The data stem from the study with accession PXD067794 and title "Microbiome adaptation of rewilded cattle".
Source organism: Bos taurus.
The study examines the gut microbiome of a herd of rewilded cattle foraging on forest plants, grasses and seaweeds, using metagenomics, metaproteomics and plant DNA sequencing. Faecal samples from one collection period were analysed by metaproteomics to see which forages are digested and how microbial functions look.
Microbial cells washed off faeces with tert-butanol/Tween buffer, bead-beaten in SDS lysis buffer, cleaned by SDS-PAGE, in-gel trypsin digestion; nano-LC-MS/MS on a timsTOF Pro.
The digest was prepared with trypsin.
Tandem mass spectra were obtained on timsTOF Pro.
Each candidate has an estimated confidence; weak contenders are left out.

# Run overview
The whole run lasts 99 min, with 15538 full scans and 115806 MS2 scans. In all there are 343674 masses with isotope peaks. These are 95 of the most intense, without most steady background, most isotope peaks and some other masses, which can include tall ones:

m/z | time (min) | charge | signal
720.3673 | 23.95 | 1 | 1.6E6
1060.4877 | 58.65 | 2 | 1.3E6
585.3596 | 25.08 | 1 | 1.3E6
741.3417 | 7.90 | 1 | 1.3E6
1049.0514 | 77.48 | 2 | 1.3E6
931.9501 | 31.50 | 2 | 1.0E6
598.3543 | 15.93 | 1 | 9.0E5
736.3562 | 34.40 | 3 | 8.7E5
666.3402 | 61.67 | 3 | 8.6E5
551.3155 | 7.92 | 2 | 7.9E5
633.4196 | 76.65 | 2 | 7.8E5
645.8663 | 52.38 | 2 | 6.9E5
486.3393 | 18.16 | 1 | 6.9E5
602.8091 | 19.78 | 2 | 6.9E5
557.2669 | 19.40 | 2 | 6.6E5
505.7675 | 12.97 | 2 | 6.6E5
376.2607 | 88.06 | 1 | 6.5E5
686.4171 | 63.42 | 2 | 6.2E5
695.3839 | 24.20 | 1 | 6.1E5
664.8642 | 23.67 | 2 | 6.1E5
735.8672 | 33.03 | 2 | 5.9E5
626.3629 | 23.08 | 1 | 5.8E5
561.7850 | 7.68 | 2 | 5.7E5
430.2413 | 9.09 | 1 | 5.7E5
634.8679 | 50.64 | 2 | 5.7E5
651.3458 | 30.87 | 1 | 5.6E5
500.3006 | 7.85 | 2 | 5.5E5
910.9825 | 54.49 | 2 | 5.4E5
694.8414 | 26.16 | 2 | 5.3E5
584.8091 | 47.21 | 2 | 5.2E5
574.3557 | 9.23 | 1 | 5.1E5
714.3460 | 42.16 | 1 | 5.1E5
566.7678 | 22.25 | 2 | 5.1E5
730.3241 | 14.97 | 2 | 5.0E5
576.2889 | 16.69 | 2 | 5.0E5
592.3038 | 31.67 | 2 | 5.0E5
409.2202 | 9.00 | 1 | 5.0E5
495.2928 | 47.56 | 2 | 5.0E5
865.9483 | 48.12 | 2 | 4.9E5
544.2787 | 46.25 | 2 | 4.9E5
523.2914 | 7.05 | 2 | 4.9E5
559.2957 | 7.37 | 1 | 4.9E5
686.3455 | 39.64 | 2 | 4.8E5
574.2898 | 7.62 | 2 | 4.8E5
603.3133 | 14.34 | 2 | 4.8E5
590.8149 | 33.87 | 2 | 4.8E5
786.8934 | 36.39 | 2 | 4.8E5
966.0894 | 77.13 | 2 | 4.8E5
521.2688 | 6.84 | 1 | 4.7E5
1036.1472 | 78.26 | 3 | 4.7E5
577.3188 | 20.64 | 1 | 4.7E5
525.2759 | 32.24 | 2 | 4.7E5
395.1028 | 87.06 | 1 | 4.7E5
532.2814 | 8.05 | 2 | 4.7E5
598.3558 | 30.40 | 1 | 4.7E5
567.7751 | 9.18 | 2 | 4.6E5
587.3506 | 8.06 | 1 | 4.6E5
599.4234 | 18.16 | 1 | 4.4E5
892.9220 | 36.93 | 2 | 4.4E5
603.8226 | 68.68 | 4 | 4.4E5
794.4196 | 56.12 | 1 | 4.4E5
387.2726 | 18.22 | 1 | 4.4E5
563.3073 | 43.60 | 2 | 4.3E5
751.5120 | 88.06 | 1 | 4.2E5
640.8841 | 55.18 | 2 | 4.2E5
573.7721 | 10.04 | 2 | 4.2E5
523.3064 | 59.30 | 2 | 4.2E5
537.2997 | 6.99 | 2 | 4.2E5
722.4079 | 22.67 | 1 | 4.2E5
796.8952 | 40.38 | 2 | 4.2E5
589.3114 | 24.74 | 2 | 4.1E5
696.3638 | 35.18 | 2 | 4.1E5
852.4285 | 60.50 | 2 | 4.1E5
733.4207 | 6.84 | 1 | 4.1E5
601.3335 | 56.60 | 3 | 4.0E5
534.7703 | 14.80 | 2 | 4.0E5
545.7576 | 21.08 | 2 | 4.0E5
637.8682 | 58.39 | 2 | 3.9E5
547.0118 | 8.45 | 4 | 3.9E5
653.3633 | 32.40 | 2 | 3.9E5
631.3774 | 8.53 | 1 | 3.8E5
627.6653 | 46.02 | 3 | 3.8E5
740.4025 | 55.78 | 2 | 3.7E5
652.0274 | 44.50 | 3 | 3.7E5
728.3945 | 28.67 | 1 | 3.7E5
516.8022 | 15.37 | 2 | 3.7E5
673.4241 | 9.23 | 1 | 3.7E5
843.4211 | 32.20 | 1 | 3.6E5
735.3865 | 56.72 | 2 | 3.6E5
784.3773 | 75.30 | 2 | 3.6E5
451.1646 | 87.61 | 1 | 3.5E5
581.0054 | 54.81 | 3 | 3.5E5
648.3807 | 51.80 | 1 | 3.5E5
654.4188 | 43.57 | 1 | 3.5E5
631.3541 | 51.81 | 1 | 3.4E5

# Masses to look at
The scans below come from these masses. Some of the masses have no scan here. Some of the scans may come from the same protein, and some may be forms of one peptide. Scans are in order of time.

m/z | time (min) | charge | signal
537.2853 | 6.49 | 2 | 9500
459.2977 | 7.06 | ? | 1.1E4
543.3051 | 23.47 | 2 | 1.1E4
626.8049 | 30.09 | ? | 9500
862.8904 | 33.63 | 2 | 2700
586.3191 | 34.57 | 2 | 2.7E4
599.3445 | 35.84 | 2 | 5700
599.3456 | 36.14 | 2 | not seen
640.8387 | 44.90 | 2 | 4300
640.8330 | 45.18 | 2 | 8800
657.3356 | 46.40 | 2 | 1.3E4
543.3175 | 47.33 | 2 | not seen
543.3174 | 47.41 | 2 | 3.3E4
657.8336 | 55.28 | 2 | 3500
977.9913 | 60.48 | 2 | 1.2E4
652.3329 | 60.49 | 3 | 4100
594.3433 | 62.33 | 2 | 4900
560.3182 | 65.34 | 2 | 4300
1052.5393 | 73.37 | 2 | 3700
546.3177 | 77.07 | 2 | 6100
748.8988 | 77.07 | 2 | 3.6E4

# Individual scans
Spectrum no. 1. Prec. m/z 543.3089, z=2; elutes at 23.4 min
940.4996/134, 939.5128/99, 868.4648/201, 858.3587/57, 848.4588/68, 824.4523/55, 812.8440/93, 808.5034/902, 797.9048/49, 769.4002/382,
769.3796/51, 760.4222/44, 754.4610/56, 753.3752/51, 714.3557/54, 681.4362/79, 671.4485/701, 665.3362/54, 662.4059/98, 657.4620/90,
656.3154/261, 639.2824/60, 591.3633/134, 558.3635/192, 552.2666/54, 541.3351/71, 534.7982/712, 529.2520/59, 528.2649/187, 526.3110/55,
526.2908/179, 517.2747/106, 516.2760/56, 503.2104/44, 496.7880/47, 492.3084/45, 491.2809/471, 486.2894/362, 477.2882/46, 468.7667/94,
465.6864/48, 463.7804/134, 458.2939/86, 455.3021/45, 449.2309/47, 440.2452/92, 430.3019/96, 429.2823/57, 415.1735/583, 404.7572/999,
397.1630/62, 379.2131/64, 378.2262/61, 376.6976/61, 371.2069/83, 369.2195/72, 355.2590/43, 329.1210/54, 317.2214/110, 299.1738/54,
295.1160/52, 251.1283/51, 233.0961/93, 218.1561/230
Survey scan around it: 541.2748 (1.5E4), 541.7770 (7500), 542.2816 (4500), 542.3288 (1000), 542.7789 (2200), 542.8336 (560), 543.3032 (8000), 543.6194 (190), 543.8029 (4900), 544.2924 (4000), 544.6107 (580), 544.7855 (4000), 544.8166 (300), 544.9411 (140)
Annotated peaks: y3 +VAK 317.22; y4 +I 430.30; y5 +Q 558.36; y6 +L 671.45; y7 +H 808.50; y7^2+ 404.76; y8^2+ +Y 486.29; b3 +NYH 415.17; b4 +L 528.26; b5 +Q 656.32; b6 +I 769.40; b7 +V 868.46; b8 +A 939.51; y5-NH3 541.34; b3-H2O 397.16; b5-NH3 639.28; prec-NH3^2+ 534.80; internal HLQ 379.21
Assignment: NYHLQIVAK (0.99)
Source protein: Indoleamine 2,3-dioxygenase 1 (IDO1, F1N7C5)

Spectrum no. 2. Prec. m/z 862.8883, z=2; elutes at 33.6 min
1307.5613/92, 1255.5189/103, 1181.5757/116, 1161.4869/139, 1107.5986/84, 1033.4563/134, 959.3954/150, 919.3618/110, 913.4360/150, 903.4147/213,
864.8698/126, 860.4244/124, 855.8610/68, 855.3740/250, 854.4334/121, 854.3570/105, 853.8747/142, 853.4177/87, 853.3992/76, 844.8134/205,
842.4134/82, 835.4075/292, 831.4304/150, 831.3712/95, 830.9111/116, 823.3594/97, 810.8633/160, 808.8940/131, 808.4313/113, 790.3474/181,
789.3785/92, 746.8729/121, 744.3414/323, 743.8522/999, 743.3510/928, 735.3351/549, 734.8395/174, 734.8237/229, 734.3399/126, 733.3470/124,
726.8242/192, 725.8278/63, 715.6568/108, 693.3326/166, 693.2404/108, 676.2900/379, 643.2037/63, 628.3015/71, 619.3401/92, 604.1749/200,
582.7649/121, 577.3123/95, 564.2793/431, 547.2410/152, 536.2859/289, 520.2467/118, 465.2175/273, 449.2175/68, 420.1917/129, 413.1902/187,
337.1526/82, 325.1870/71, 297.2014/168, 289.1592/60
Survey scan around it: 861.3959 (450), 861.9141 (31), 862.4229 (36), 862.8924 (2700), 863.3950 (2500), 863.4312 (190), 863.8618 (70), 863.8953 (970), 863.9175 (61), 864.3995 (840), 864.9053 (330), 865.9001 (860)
Annotated peaks: y2 +NR 289.16; y4 +EE 547.24; y5 +E 676.29; y6 +L 789.38; y7 +N 903.41; y9 +EE 1161.49; y12^2+ +PQV 743.35; b3 +(pyro)-QQP 337.15; b4 +Q 465.22; b5 +V 564.28; b6 +E 693.33; b11 1307.56; y12-H2O^2+ 734.34; y12-NH3^2+ 734.82; b8-NH3 919.36; a5 536.29; prec-H2O^2+ 853.87; internal PQV 325.19; y12-H2O^2+ iso1 734.84; y12^2+ iso1 743.85
Assignment: (pyro)-QQPQVEENLEEENR (0.99)
Source protein: Indoleamine 2,3-dioxygenase 1 (IDO1, F1N7C5)

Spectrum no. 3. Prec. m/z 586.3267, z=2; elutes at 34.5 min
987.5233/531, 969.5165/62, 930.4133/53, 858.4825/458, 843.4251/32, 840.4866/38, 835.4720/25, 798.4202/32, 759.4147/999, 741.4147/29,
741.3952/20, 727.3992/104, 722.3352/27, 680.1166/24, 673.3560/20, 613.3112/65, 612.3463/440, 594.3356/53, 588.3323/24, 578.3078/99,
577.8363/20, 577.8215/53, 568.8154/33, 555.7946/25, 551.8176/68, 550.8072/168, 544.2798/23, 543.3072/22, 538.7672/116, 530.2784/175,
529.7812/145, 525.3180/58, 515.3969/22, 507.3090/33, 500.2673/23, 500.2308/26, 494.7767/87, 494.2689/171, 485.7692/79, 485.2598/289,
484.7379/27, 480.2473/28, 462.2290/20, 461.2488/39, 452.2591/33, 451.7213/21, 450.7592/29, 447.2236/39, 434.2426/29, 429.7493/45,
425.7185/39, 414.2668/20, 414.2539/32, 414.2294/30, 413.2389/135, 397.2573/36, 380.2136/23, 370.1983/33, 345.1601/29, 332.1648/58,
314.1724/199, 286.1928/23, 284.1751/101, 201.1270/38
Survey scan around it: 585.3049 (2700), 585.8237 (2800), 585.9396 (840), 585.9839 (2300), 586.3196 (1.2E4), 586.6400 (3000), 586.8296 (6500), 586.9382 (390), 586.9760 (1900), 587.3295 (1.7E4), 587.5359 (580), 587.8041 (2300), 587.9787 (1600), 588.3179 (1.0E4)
Annotated peaks: y2 +HK 284.18; y3 +I 397.26; y4 +Q 525.32; y5 +S 612.35; y6 +F 759.41; y6^2+ 380.21; y7 +V 858.48; y7^2+ 429.75; y8 +E 987.52; y8^2+ 494.27; y9^2+ +L 550.81; b3 +ALE 314.17; b4 +V 413.24; y4-H2O 507.31; y5-H2O 594.34; y6-H2O 741.40; y7-H2O 840.49; y8-H2O 969.52; y8-H2O^2+ 485.26; prec-NH3^2+ 577.82
Assignment: ALEVFSQIHK (0.99)
Source protein: Indoleamine 2,3-dioxygenase 1 (IDO1, F1N7C5)

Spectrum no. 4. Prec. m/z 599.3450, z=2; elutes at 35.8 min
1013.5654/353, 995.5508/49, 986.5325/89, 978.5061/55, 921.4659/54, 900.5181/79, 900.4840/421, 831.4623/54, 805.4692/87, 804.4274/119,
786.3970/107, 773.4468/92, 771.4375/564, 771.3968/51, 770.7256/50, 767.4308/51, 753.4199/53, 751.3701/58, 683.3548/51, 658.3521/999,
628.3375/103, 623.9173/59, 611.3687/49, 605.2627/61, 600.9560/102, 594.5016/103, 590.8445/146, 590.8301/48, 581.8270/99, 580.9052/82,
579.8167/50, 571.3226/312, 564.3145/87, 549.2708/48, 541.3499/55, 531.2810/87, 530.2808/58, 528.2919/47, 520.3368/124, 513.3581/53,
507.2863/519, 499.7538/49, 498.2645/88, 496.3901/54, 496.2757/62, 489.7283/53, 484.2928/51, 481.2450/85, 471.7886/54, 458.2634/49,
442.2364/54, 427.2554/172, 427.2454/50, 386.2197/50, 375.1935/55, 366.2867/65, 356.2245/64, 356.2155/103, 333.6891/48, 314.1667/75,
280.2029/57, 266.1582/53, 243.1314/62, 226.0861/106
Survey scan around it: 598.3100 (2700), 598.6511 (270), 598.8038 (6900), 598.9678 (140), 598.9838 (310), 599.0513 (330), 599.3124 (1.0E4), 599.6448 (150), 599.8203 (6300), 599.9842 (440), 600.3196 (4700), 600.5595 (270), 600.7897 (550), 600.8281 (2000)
Annotated peaks: y4 484.29; y5 +S 571.32; y6 +S 658.35; y7 +I 771.44; y7^2+ 386.22; y8 +E 900.48; y9 +L 1013.57; y9^2+ 507.29; b4 427.26; y7-H2O 753.42; y8-NH3^2+ 442.24; y9-H2O 995.55; b3-H2O 280.20; prec-NH3^2+ 590.83
Assignment: ALLEISSSLHK (0.99)
Source protein: Indoleamine 2,3-dioxygenase 1 (IDO1, F1N7C5)

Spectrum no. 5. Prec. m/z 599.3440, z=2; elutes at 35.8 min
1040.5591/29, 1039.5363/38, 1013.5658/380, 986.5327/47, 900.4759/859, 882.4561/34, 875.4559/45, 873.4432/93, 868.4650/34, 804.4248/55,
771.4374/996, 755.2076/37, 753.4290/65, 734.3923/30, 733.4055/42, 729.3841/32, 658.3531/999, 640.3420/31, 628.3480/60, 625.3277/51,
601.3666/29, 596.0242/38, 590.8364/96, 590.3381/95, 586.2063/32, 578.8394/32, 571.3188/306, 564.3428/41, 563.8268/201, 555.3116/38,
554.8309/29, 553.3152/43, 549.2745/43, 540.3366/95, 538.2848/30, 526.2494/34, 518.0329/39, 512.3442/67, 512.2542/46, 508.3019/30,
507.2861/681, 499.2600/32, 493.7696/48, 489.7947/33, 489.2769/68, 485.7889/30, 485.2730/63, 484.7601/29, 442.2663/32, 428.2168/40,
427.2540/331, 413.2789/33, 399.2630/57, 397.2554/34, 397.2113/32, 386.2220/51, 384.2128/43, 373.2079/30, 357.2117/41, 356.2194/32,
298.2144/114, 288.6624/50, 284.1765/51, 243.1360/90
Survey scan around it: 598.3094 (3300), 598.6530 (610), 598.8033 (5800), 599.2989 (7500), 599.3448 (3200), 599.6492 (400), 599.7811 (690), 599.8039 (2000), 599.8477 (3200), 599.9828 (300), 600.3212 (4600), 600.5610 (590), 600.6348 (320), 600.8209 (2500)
The same precursor as scan 4 and at about the same time. The peaks in common include scan 4's b4, y5, y6, y7, y7^2+, y8, y9 and y9^2+.
Annotated peaks: y2 +HK 284.18; y3 +L 397.26; y5 +SS 571.32; y6 +S 658.35; y7 +I 771.44; y7^2+ 386.22; y8 +E 900.48; y9 +L 1013.57; y9^2+ 507.29; y10^2+ +L 563.83; b3 +ALL 298.21; b4 +E 427.25; b5 +I 540.34; y5-H2O 553.32; y6-H2O 640.34; y7-H2O 753.43; y10-NH3^2+ 555.31; a4 399.26; a5 512.34; prec-H2O^2+ 590.34; prec-NH3^2+ 590.84; internal LE 243.14; internal LLE 356.22
Assignment: ALLEISSSLHK (0.99)
Source protein: Indoleamine 2,3-dioxygenase 1 (IDO1, F1N7C5)

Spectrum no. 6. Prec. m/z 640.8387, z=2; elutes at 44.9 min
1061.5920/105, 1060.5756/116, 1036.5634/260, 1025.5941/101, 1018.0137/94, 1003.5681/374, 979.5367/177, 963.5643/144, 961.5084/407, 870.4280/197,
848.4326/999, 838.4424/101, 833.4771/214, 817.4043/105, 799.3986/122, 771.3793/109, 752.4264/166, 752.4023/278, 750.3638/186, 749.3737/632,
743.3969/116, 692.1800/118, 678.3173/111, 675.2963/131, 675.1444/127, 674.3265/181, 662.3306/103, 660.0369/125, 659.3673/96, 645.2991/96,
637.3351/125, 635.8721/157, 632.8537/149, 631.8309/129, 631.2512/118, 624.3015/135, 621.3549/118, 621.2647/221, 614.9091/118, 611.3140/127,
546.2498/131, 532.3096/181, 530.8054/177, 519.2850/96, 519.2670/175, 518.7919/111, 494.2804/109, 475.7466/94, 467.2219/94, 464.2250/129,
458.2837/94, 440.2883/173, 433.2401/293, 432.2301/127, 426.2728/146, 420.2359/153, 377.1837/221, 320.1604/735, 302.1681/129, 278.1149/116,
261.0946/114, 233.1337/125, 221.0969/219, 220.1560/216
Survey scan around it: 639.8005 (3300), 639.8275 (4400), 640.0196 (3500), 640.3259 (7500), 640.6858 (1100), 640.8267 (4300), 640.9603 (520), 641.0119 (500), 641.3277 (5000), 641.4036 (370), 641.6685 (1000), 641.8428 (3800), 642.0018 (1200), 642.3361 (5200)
Annotated peaks: y2 +W(ox)G 278.11; y3 +V 377.18; y5 +PM(ox) 621.26; y6 +K 749.37; y7 +V 848.43; y8 +I 961.51; y9 +V 1060.58; y9^2+ 530.81; b3 +GYV 320.16; b4 +I 433.24; b5 +V 532.31; b9 1003.57; prec-H2O^2+ 631.83
Assignment: GYVIVKPM(ox)VW(ox)G (0.70)
Source protein: Serum amyloid P-component (APCS, Q3T004), if the peptide is right

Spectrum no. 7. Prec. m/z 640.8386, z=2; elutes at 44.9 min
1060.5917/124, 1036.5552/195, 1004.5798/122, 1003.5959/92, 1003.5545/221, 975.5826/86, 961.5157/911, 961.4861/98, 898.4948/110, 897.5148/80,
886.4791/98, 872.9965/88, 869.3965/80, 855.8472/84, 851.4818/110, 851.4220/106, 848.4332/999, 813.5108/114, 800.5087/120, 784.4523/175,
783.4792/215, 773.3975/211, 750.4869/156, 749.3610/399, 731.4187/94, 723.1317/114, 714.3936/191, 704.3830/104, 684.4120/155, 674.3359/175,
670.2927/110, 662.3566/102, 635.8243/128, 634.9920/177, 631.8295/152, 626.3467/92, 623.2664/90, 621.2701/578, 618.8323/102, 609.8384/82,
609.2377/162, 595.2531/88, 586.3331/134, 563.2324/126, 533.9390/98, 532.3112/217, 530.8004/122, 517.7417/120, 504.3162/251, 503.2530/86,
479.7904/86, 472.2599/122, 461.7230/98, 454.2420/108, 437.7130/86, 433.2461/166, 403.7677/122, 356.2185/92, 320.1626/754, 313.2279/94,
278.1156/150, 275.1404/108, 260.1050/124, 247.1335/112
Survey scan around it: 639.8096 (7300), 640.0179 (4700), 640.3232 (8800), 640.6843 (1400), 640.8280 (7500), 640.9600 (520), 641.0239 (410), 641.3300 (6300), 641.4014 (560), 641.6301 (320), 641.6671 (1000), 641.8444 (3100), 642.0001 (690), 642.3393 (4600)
Annotated peaks: y2 +W(ox)G 278.12; y5 +PM(ox)V 621.27; y6 +K 749.36; y7 +V 848.43; y8 +I 961.52; y9 +V 1060.59; y9^2+ 530.80; b3 +GYV 320.16; b4 +I 433.25; b5 +V 532.31; b9 1003.55; y2-H2O 260.11; y8-CH4SO 897.51; b8-H2O 886.48; a5 504.32; prec-H2O^2+ 631.83; internal VKPM(ox) 472.26
Assignment: GYVIVKPM(ox)VW(ox)G (0.70) / GYVIVKP(ox)MVW(ox)G (0.05)
Source protein: Serum amyloid P-component (APCS, Q3T004), if the peptide is right

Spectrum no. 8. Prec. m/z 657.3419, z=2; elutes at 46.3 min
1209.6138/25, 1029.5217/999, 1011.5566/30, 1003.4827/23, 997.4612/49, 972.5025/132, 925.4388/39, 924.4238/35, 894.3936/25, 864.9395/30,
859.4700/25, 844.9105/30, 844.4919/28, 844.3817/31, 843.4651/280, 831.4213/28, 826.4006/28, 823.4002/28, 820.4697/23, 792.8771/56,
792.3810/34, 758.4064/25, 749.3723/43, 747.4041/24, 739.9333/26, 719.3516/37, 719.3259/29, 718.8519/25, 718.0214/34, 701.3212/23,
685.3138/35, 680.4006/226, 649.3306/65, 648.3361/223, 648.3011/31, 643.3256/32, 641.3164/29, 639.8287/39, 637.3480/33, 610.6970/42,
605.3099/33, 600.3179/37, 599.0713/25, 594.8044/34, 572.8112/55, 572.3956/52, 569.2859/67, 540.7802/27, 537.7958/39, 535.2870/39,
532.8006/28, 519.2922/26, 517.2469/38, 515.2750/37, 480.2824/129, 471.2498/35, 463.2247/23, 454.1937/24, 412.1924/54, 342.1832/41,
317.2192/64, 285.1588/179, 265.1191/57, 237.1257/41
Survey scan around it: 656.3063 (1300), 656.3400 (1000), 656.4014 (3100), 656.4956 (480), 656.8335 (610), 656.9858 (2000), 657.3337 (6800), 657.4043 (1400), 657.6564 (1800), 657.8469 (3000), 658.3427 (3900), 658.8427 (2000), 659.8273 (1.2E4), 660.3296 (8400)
Annotated peaks: y3 +IGK 317.22; y4 +Y 480.28; y6 +SL 680.40; y7 +Y 843.47; y8 +E 972.50; y9 +G 1029.52; y9^2+ 515.28; y11^2+ +GI 600.32; b3 +NGI 285.16; b4 +G 342.18; b9 997.46; b5-NH3 454.19; prec-H2O^2+ 648.34
Assignment: NGIGEYSLYIGK (0.99)
Source protein: Serum amyloid P-component (APCS, Q3T004)

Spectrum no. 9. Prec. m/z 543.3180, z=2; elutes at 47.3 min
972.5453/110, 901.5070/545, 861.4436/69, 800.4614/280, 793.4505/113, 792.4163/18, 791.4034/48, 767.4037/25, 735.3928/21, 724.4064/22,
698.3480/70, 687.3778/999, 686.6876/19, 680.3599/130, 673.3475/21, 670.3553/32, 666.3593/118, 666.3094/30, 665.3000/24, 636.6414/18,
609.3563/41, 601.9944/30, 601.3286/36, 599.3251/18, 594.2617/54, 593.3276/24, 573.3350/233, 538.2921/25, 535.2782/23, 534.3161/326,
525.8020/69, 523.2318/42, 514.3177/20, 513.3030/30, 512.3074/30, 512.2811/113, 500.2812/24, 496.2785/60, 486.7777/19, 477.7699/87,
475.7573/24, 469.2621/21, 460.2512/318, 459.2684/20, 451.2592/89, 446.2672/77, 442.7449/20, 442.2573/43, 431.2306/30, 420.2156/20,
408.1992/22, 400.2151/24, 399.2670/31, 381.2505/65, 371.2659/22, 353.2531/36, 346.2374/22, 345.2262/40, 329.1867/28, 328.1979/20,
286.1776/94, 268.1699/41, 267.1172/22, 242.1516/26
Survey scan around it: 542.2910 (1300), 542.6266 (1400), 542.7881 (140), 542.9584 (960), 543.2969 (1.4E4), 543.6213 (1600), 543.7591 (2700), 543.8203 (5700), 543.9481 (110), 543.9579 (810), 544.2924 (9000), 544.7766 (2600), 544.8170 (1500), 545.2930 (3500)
Annotated peaks: y3 +GLR 345.23; y4 +N(deam) 460.25; y5 +I 573.34; y6 +N 687.38; y7 +L 800.46; y8 +T 901.51; y8^2+ 451.26; y9 +A 972.55; y9^2+ 486.78; b3 +LAT 286.18; b5 +LN 513.30; y3-NH3 328.20; y6-NH3 670.36; y8-H2O^2+ 442.26; y8-NH3^2+ 442.74; y9-H2O^2+ 477.77; b4-H2O 381.25; b5-NH3 496.28; b6-NH3 609.36; prec-H2O^2+ 534.32
Assignment: LATLNIN(deam)GLR (0.99)
Source protein: Indoleamine 2,3-dioxygenase 1 (IDO1, F1N7C5)

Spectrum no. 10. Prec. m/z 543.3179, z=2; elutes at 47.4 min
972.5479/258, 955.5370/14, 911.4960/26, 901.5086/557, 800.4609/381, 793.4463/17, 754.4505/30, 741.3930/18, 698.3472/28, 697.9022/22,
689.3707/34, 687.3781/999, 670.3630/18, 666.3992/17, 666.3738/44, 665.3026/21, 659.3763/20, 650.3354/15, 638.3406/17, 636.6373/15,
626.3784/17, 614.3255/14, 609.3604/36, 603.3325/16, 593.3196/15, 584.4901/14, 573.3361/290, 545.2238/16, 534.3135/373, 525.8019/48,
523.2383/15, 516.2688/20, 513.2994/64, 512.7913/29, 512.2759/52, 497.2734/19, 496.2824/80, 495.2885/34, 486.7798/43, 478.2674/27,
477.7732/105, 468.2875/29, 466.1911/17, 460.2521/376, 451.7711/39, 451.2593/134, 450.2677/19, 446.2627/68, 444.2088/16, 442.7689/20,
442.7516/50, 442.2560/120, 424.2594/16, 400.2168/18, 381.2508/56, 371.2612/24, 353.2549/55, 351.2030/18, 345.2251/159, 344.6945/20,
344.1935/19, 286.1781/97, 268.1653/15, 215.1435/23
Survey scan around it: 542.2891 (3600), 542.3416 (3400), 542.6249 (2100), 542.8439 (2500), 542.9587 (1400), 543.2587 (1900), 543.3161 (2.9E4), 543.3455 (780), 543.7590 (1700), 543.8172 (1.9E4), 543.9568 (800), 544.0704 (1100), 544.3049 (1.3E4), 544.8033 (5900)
The same precursor as scan 9 and at about the same time. The peaks in common include scan 9's y4, y5, y6, y7, y8, y8^2+, y9 and y9^2+.
Annotated peaks: y3 +GLR 345.23; y4 +N(deam) 460.25; y5 +I 573.34; y6 +N 687.38; y6^2+ 344.19; y7 +L 800.46; y8 +T 901.51; y8^2+ 451.26; y9 +A 972.55; y9^2+ 486.78; b3 +LAT 286.18; b5 +LN 513.30; y8-H2O^2+ 442.26; y8-NH3^2+ 442.75; y9-H2O^2+ 477.77; y9-NH3^2+ 478.27; b3-H2O 268.17; b4-H2O 381.25; b5-H2O 495.29; b5-NH3 496.28; b6-NH3 609.36; prec-H2O^2+ 534.31; internal ATLN 400.22
Assignment: LATLNIN(deam)GLR (0.99)
Source protein: Indoleamine 2,3-dioxygenase 1 (IDO1, F1N7C5)

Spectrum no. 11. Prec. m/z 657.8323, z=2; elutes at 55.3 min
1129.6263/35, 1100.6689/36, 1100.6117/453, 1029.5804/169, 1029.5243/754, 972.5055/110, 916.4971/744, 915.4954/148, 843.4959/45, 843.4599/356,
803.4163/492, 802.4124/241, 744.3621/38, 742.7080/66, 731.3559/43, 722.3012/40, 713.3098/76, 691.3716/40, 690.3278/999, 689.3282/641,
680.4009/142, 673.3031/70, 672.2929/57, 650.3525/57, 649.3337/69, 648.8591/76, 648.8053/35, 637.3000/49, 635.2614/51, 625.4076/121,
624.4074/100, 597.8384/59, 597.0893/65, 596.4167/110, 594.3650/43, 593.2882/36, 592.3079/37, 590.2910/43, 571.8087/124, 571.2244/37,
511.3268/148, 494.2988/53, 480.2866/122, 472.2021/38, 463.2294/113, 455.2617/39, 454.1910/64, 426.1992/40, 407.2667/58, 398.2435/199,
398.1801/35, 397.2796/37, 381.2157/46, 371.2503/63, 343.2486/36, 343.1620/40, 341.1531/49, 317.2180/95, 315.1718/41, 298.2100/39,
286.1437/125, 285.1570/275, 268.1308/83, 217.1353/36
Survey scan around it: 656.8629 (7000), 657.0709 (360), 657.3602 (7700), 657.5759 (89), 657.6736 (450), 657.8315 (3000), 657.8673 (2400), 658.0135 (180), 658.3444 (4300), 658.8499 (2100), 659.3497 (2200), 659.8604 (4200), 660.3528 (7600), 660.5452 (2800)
Relative to scan 8, this peptide measures about 0.98 Da heavier. The peaks in common include that scan's y3, y4, y6, y7, y8 and y9. Shifted by that mass: that scan's b3 to 286.14, b4 to 343.16.
Annotated peaks: y3 +IGK 317.22; y4 +Y 480.29; y6 +SL 680.40; y7 +Y 843.46; y8 +E 972.51; y9 +G 1029.52; y10^2+ +I 571.81; b3 +N(deam)GI 286.14; b4 +G 343.16; b5 +E 472.20; b6 +Y 635.26; b7 +S 722.30; b3-H2O 268.13; b5-H2O 454.19
Assignment: N(deam)GIGEYSLYIGK (0.98)
Source protein: Serum amyloid P-component (APCS, Q3T004)

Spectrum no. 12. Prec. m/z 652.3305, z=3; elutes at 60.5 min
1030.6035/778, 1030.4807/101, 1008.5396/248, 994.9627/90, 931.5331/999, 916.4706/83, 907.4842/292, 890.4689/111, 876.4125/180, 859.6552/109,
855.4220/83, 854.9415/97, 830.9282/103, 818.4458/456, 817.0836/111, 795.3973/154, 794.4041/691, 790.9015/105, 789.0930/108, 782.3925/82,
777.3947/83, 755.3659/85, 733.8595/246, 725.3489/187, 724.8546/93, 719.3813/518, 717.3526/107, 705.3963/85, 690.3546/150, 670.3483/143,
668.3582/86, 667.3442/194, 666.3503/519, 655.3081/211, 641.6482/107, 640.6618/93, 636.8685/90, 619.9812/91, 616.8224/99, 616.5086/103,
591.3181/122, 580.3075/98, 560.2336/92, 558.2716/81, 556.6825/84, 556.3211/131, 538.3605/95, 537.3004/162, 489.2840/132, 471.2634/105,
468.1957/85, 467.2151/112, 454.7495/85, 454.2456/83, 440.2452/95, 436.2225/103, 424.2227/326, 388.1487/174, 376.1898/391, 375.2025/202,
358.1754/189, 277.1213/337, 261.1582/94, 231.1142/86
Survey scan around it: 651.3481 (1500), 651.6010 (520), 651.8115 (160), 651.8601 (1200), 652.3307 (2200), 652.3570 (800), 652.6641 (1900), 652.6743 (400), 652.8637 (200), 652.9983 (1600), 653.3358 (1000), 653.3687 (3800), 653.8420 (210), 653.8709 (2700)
Annotated peaks: y2 +NK 261.16; y3 +Y 424.22; y4 +I 537.30; y5 +E 666.35; y6 +Q 794.40; y7 +L 907.48; y7^2+ 454.25; y8 +T 1008.54; y12^2+ 690.35; y13^2+ +S 733.86; b2 +EF 277.12; b3 +V 376.19; b8 876.41; y7-NH3 890.47; y11-H2O^2+ 616.82; y13-H2O^2+ 724.85; y13-NH3^2+ 725.35; y15-H2O^2+ 830.93; b3-H2O 358.18; b4-H2O 471.26; b10-H2O 1030.48; internal SEGN 388.15; y7^2+ iso1 454.75
Assignment: EFVLSEGNATLQEIYNK (0.99)
Source protein: Indoleamine 2,3-dioxygenase 1 (IDO1, F1N7C5)

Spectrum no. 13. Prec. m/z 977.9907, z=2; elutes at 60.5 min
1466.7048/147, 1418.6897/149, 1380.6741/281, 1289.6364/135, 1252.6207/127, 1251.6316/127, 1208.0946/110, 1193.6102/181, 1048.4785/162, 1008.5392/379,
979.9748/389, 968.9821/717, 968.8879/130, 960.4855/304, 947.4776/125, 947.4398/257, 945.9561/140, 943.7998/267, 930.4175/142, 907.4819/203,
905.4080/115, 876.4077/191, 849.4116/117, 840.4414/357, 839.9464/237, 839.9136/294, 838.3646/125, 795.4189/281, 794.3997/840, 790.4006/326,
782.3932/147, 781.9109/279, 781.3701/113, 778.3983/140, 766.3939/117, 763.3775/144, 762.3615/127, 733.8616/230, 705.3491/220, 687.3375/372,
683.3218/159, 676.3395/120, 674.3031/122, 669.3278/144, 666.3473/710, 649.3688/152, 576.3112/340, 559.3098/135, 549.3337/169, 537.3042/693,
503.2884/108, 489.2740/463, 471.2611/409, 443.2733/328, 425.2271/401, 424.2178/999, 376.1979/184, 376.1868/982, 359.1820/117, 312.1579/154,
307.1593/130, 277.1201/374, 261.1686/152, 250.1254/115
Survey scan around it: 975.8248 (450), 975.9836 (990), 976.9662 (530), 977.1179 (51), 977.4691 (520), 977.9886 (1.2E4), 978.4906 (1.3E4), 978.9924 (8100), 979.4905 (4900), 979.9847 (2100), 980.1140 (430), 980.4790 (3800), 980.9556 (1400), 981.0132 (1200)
Same neutral mass as scan 12, in a different charge state and at about the same time. Shared peaks include scan 12's b8, y3, y4, y5, y6, y7, y8 and y13^2+.
Annotated peaks: y3 +YNK 424.22; y4 +I 537.30; y5 +E 666.35; y6 +Q 794.40; y7 +L 907.48; y8 +T 1008.54; y10 +NA 1193.61; y13 +SEG 1466.70; y13^2+ 733.86; y14^2+ +L 790.40; y15^2+ +V 839.95; b2 +EF 277.12; b3 +V 376.19; b4 +L 489.27; b5 +S 576.31; b6 +E 705.35; b7 +G 762.36; b8 +N 876.41; b9 +A 947.44; b10 +T 1048.48; b12 +LQ 1289.64; b13 +E 1418.69; b4-H2O 471.26; b6-H2O 687.34; b9-NH3 930.42; prec-H2O^2+ 968.98; y15^2+ iso1 840.44
Assignment: EFVLSEGNATLQEIYNK (0.99)
Source protein: Indoleamine 2,3-dioxygenase 1 (IDO1, F1N7C5)

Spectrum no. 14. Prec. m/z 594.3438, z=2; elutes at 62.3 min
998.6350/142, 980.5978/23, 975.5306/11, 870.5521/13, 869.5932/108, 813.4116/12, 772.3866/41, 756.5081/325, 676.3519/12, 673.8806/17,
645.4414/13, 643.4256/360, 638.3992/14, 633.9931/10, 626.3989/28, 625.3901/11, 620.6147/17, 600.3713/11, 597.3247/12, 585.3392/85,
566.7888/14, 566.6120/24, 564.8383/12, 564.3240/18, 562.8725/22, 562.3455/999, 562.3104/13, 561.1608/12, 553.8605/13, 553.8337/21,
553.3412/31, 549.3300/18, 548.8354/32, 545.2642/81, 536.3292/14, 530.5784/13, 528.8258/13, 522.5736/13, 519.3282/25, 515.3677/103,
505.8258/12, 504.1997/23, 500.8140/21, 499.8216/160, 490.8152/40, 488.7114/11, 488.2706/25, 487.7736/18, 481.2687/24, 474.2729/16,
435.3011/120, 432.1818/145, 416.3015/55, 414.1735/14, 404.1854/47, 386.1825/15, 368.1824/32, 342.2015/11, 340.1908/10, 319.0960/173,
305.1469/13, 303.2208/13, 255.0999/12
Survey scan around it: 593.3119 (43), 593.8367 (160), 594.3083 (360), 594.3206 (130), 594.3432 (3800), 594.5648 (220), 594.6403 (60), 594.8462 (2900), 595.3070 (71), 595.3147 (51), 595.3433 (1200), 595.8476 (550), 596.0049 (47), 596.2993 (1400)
Annotated peaks: y3 +LKR 416.30; y4 +V 515.37; y5 +Q 643.43; y6 +L 756.51; y7 +L 869.59; y7^2+ 435.30; y8 +E 998.64; y8^2+ 499.82; b2 +(ac)-M(ox)E 319.10; b3 +L 432.18; b4 +L 545.26; b6 +QV 772.39; y5-NH3 626.40; y8-H2O^2+ 490.82; b2-CH4SO 255.10; b3-CH4SO 368.18; b3-H2O 414.17; b4-CH4SO 481.27; a3 404.19; prec-CH4SO^2+ 562.35; prec-H2O^2+ 585.34
Assignment: (ac)-M(ox)ELLQVLKR (0.99)
Source protein: NADH dehydrogenase [ubiquinone] 1 alpha subcomplex subunit 12 (NDUFA12, O97725)

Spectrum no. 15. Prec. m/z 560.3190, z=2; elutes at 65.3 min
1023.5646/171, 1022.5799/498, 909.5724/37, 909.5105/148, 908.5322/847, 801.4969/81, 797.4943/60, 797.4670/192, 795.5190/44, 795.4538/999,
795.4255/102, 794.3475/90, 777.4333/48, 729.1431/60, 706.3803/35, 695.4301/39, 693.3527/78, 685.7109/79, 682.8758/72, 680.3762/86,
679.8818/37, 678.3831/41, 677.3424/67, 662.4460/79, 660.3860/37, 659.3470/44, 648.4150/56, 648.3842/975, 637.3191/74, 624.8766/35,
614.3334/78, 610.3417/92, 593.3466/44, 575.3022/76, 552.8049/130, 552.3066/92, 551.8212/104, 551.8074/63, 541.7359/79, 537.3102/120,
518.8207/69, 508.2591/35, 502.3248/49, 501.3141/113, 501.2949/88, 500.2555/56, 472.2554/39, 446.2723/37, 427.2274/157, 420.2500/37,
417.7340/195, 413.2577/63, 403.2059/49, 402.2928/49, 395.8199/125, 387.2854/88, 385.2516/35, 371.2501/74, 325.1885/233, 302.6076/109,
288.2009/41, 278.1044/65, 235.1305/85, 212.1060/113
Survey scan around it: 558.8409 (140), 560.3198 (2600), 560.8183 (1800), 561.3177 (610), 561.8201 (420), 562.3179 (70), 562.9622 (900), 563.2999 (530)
Annotated peaks: y2 +LR 288.20; y4 +NV 501.31; y5 +F 648.38; y6 +F 795.45; y7 +L 908.53; y8 +N 1022.58; b2 +PN 212.11; b3 +L 325.19; b4 +F 472.26; prec-NH3^2+ 551.81; internal FFNV 508.26
Assignment: PNLFFNVLR (0.99)
Source protein: Indoleamine 2,3-dioxygenase 1 (IDO1, F1N7C5)

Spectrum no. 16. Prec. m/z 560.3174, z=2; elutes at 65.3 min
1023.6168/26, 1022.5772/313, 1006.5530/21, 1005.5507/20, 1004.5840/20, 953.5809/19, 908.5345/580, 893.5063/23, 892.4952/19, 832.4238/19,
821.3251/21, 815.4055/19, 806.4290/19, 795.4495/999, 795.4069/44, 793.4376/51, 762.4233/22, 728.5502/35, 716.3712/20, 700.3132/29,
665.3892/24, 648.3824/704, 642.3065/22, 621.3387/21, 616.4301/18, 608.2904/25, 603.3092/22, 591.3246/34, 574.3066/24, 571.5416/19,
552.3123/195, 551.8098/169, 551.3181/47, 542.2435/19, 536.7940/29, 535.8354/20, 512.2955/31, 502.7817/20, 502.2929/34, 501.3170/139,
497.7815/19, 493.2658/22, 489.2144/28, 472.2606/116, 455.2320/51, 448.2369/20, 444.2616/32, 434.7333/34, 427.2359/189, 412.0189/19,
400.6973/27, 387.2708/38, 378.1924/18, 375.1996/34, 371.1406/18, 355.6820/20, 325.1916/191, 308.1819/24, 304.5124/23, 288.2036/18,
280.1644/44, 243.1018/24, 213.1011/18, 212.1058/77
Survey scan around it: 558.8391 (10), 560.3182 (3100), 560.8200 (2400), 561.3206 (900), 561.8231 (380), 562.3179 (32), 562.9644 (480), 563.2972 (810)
Same precursor as scan 15 and at about the same time. Recurring here: scan 15's b3, b4, y2, y4, y5, y6, y7 and y8.
Annotated peaks: y2 +LR 288.20; y3 +V 387.27; y4 +N 501.32; y5 +F 648.38; y6 +F 795.45; y7 +L 908.53; y8 +N 1022.58; b2 +PN 212.11; b3 +L 325.19; b4 +F 472.26; b7 +FNV 832.42; y8-NH3 1005.55; b4-NH3 455.23; b7-NH3 815.41; a4 444.26; prec-H2O^2+ 551.32; prec-NH3^2+ 551.81; internal NLF 375.20; prec-NH3^2+ iso1 552.31; y8-NH3 iso1 1006.55
Assignment: PNLFFNVLR (0.99)
Source protein: Indoleamine 2,3-dioxygenase 1 (IDO1, F1N7C5)

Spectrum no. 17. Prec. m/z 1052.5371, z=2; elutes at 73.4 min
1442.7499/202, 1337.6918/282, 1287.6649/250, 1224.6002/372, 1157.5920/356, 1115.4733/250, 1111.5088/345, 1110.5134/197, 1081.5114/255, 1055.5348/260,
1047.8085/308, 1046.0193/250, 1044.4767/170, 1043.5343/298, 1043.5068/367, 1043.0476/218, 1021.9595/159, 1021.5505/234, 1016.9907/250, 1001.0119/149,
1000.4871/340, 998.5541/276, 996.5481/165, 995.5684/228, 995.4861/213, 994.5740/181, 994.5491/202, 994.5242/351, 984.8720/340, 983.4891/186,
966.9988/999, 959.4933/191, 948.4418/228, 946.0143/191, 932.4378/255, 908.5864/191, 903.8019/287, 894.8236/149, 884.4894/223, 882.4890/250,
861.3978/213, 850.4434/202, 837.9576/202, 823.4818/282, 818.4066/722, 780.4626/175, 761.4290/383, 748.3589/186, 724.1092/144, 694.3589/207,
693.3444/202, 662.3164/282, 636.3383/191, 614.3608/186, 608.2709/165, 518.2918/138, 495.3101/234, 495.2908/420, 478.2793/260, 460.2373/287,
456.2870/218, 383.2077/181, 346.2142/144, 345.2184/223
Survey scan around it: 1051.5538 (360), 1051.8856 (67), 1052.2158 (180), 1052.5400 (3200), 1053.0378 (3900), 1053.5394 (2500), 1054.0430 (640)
Annotated peaks: y3 +TPK 345.22; y4 +D 460.24; b5 495.29; b10 994.55; b7-H2O 693.34; prec-NH3^2+ 1043.05
Assignment: GNPLLSEGLLYEGIWDTPK with an M+2 precursor (0.25) / FSSAGDFLVAGVGQEHRLGR with an M+1 precursor (0.15)
Source protein: Indoleamine 2,3-dioxygenase 1 (IDO1, F1N7C5), if the peptide is right

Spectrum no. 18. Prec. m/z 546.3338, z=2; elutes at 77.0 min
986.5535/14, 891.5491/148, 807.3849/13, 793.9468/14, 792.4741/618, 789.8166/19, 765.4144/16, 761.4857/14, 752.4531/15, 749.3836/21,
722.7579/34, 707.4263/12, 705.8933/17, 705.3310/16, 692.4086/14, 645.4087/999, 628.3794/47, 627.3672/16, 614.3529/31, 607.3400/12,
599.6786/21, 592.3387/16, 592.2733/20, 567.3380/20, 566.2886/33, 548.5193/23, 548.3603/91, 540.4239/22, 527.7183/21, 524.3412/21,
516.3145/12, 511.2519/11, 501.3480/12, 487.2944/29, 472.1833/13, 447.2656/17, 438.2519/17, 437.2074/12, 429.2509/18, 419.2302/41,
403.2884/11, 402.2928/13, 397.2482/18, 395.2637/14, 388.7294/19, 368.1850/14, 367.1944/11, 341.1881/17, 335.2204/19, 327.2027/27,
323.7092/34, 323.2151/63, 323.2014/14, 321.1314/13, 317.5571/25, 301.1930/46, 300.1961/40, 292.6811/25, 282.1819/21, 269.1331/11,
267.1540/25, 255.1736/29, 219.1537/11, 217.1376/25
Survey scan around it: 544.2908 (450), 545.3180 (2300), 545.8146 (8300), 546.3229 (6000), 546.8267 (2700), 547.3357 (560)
Annotated peaks: y4 548.36; y5 +P 645.41; y5^2+ 323.20; y6 +F 792.47; y7 +V 891.55; b3 +SLV 300.20; b4 +F 447.27; y5-NH3 628.38; b3-H2O 282.18; b4-H2O 429.25
Assignment: SLVFPFLIR (0.98)
Source protein: 3-oxo-5-alpha-steroid 4-dehydrogenase 1 (SRD5A1, A5PJS2)

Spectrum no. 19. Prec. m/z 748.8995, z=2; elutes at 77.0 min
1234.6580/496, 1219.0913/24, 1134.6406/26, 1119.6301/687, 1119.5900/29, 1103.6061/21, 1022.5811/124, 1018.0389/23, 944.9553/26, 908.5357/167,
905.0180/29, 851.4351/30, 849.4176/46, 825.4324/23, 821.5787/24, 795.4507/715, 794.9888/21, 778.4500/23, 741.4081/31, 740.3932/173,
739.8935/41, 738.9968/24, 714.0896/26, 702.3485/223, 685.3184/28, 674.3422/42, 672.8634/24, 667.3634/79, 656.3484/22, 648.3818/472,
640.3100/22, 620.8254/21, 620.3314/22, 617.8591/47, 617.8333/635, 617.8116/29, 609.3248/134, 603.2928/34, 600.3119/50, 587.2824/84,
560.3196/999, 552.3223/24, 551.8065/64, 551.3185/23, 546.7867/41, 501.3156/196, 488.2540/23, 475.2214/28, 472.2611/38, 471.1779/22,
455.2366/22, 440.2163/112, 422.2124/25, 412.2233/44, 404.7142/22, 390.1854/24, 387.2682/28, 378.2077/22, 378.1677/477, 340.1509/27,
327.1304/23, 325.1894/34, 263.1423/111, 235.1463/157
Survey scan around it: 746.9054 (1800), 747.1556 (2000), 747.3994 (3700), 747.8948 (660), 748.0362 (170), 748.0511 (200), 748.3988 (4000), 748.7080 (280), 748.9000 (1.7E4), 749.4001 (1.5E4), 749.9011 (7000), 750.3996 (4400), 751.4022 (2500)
Relative to scan 15, this peptide measures about 377.16 Da heavier. Shared peaks include scan 15's y4, y5, y6, y7 and y8. Moved by the same mass: scan 15's b3 to 702.35 (b6 here), b4 to 849.42 (b7 here).
Annotated peaks: y3 +VLR 387.27; y4 +N 501.32; y5 +F 648.38; y6 +F 795.45; y7 +L 908.54; y8 +N 1022.58; y9 +P 1119.63; y9^2+ 560.32; y10 +D 1234.66; y10^2+ 617.83; y11^2+ +V 667.36; b2 +YV 263.14; b3 +D 378.17; b4 +P 475.22; b6 +NL 702.35; b7 +F 849.42; y9-NH3^2+ 551.81; y10-NH3^2+ 609.32; b6-NH3 685.32; a2 235.15; prec-H2O^2+ 739.89; prec-NH3^2+ 740.39; internal PNL 325.19; internal DPN 327.13; internal DPNL 440.22
Assignment: YVDPNLFFNVLR (0.99)
Source protein: Indoleamine 2,3-dioxygenase 1 (IDO1, F1N7C5)

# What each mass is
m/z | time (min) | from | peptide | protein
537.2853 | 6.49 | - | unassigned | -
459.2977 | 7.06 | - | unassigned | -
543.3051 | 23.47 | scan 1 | NYHLQIVAK | IDO1
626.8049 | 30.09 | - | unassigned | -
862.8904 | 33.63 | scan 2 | (pyro)-QQPQVEENLEEENR | IDO1
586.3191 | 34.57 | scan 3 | ALEVFSQIHK | IDO1
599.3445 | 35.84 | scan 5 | ALLEISSSLHK | IDO1
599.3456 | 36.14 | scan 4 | ALLEISSSLHK | IDO1
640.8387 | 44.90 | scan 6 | GYVIVKPM(ox)VW(ox)G (uncertain) | APCS, if the peptide is right
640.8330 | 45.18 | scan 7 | GYVIVKPM(ox)VW(ox)G (uncertain) | APCS, if the peptide is right
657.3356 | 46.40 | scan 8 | NGIGEYSLYIGK | APCS
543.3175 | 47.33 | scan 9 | LATLNIN(deam)GLR | IDO1
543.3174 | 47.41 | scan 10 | LATLNIN(deam)GLR | IDO1
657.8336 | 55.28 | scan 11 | N(deam)GIGEYSLYIGK | APCS
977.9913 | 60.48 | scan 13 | EFVLSEGNATLQEIYNK | IDO1
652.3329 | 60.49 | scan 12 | EFVLSEGNATLQEIYNK | IDO1
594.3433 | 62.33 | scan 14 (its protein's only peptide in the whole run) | (ac)-M(ox)ELLQVLKR | NDUFA12 (rests on one peptide)
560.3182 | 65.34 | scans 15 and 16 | PNLFFNVLR | IDO1
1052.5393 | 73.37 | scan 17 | GNPLLSEGLLYEGIWDTPK with an M+2 precursor (only a guess) | IDO1, if the peptide is right
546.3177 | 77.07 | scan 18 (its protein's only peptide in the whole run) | SLVFPFLIR | SRD5A1 (rests on one peptide)
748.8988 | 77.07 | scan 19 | YVDPNLFFNVLR | IDO1

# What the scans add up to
- Scans 1, 2, 3, 4, 5, 9, 10, 12, 13, 15, 16 and 19: 8 peptides of Indoleamine 2,3-dioxygenase 1 (IDO1, F1N7C5). These scans cover residues 114-123, 251-283, 373-389, 399-407 and 415-428 of its 454 residues. Scan 17 may belong here too.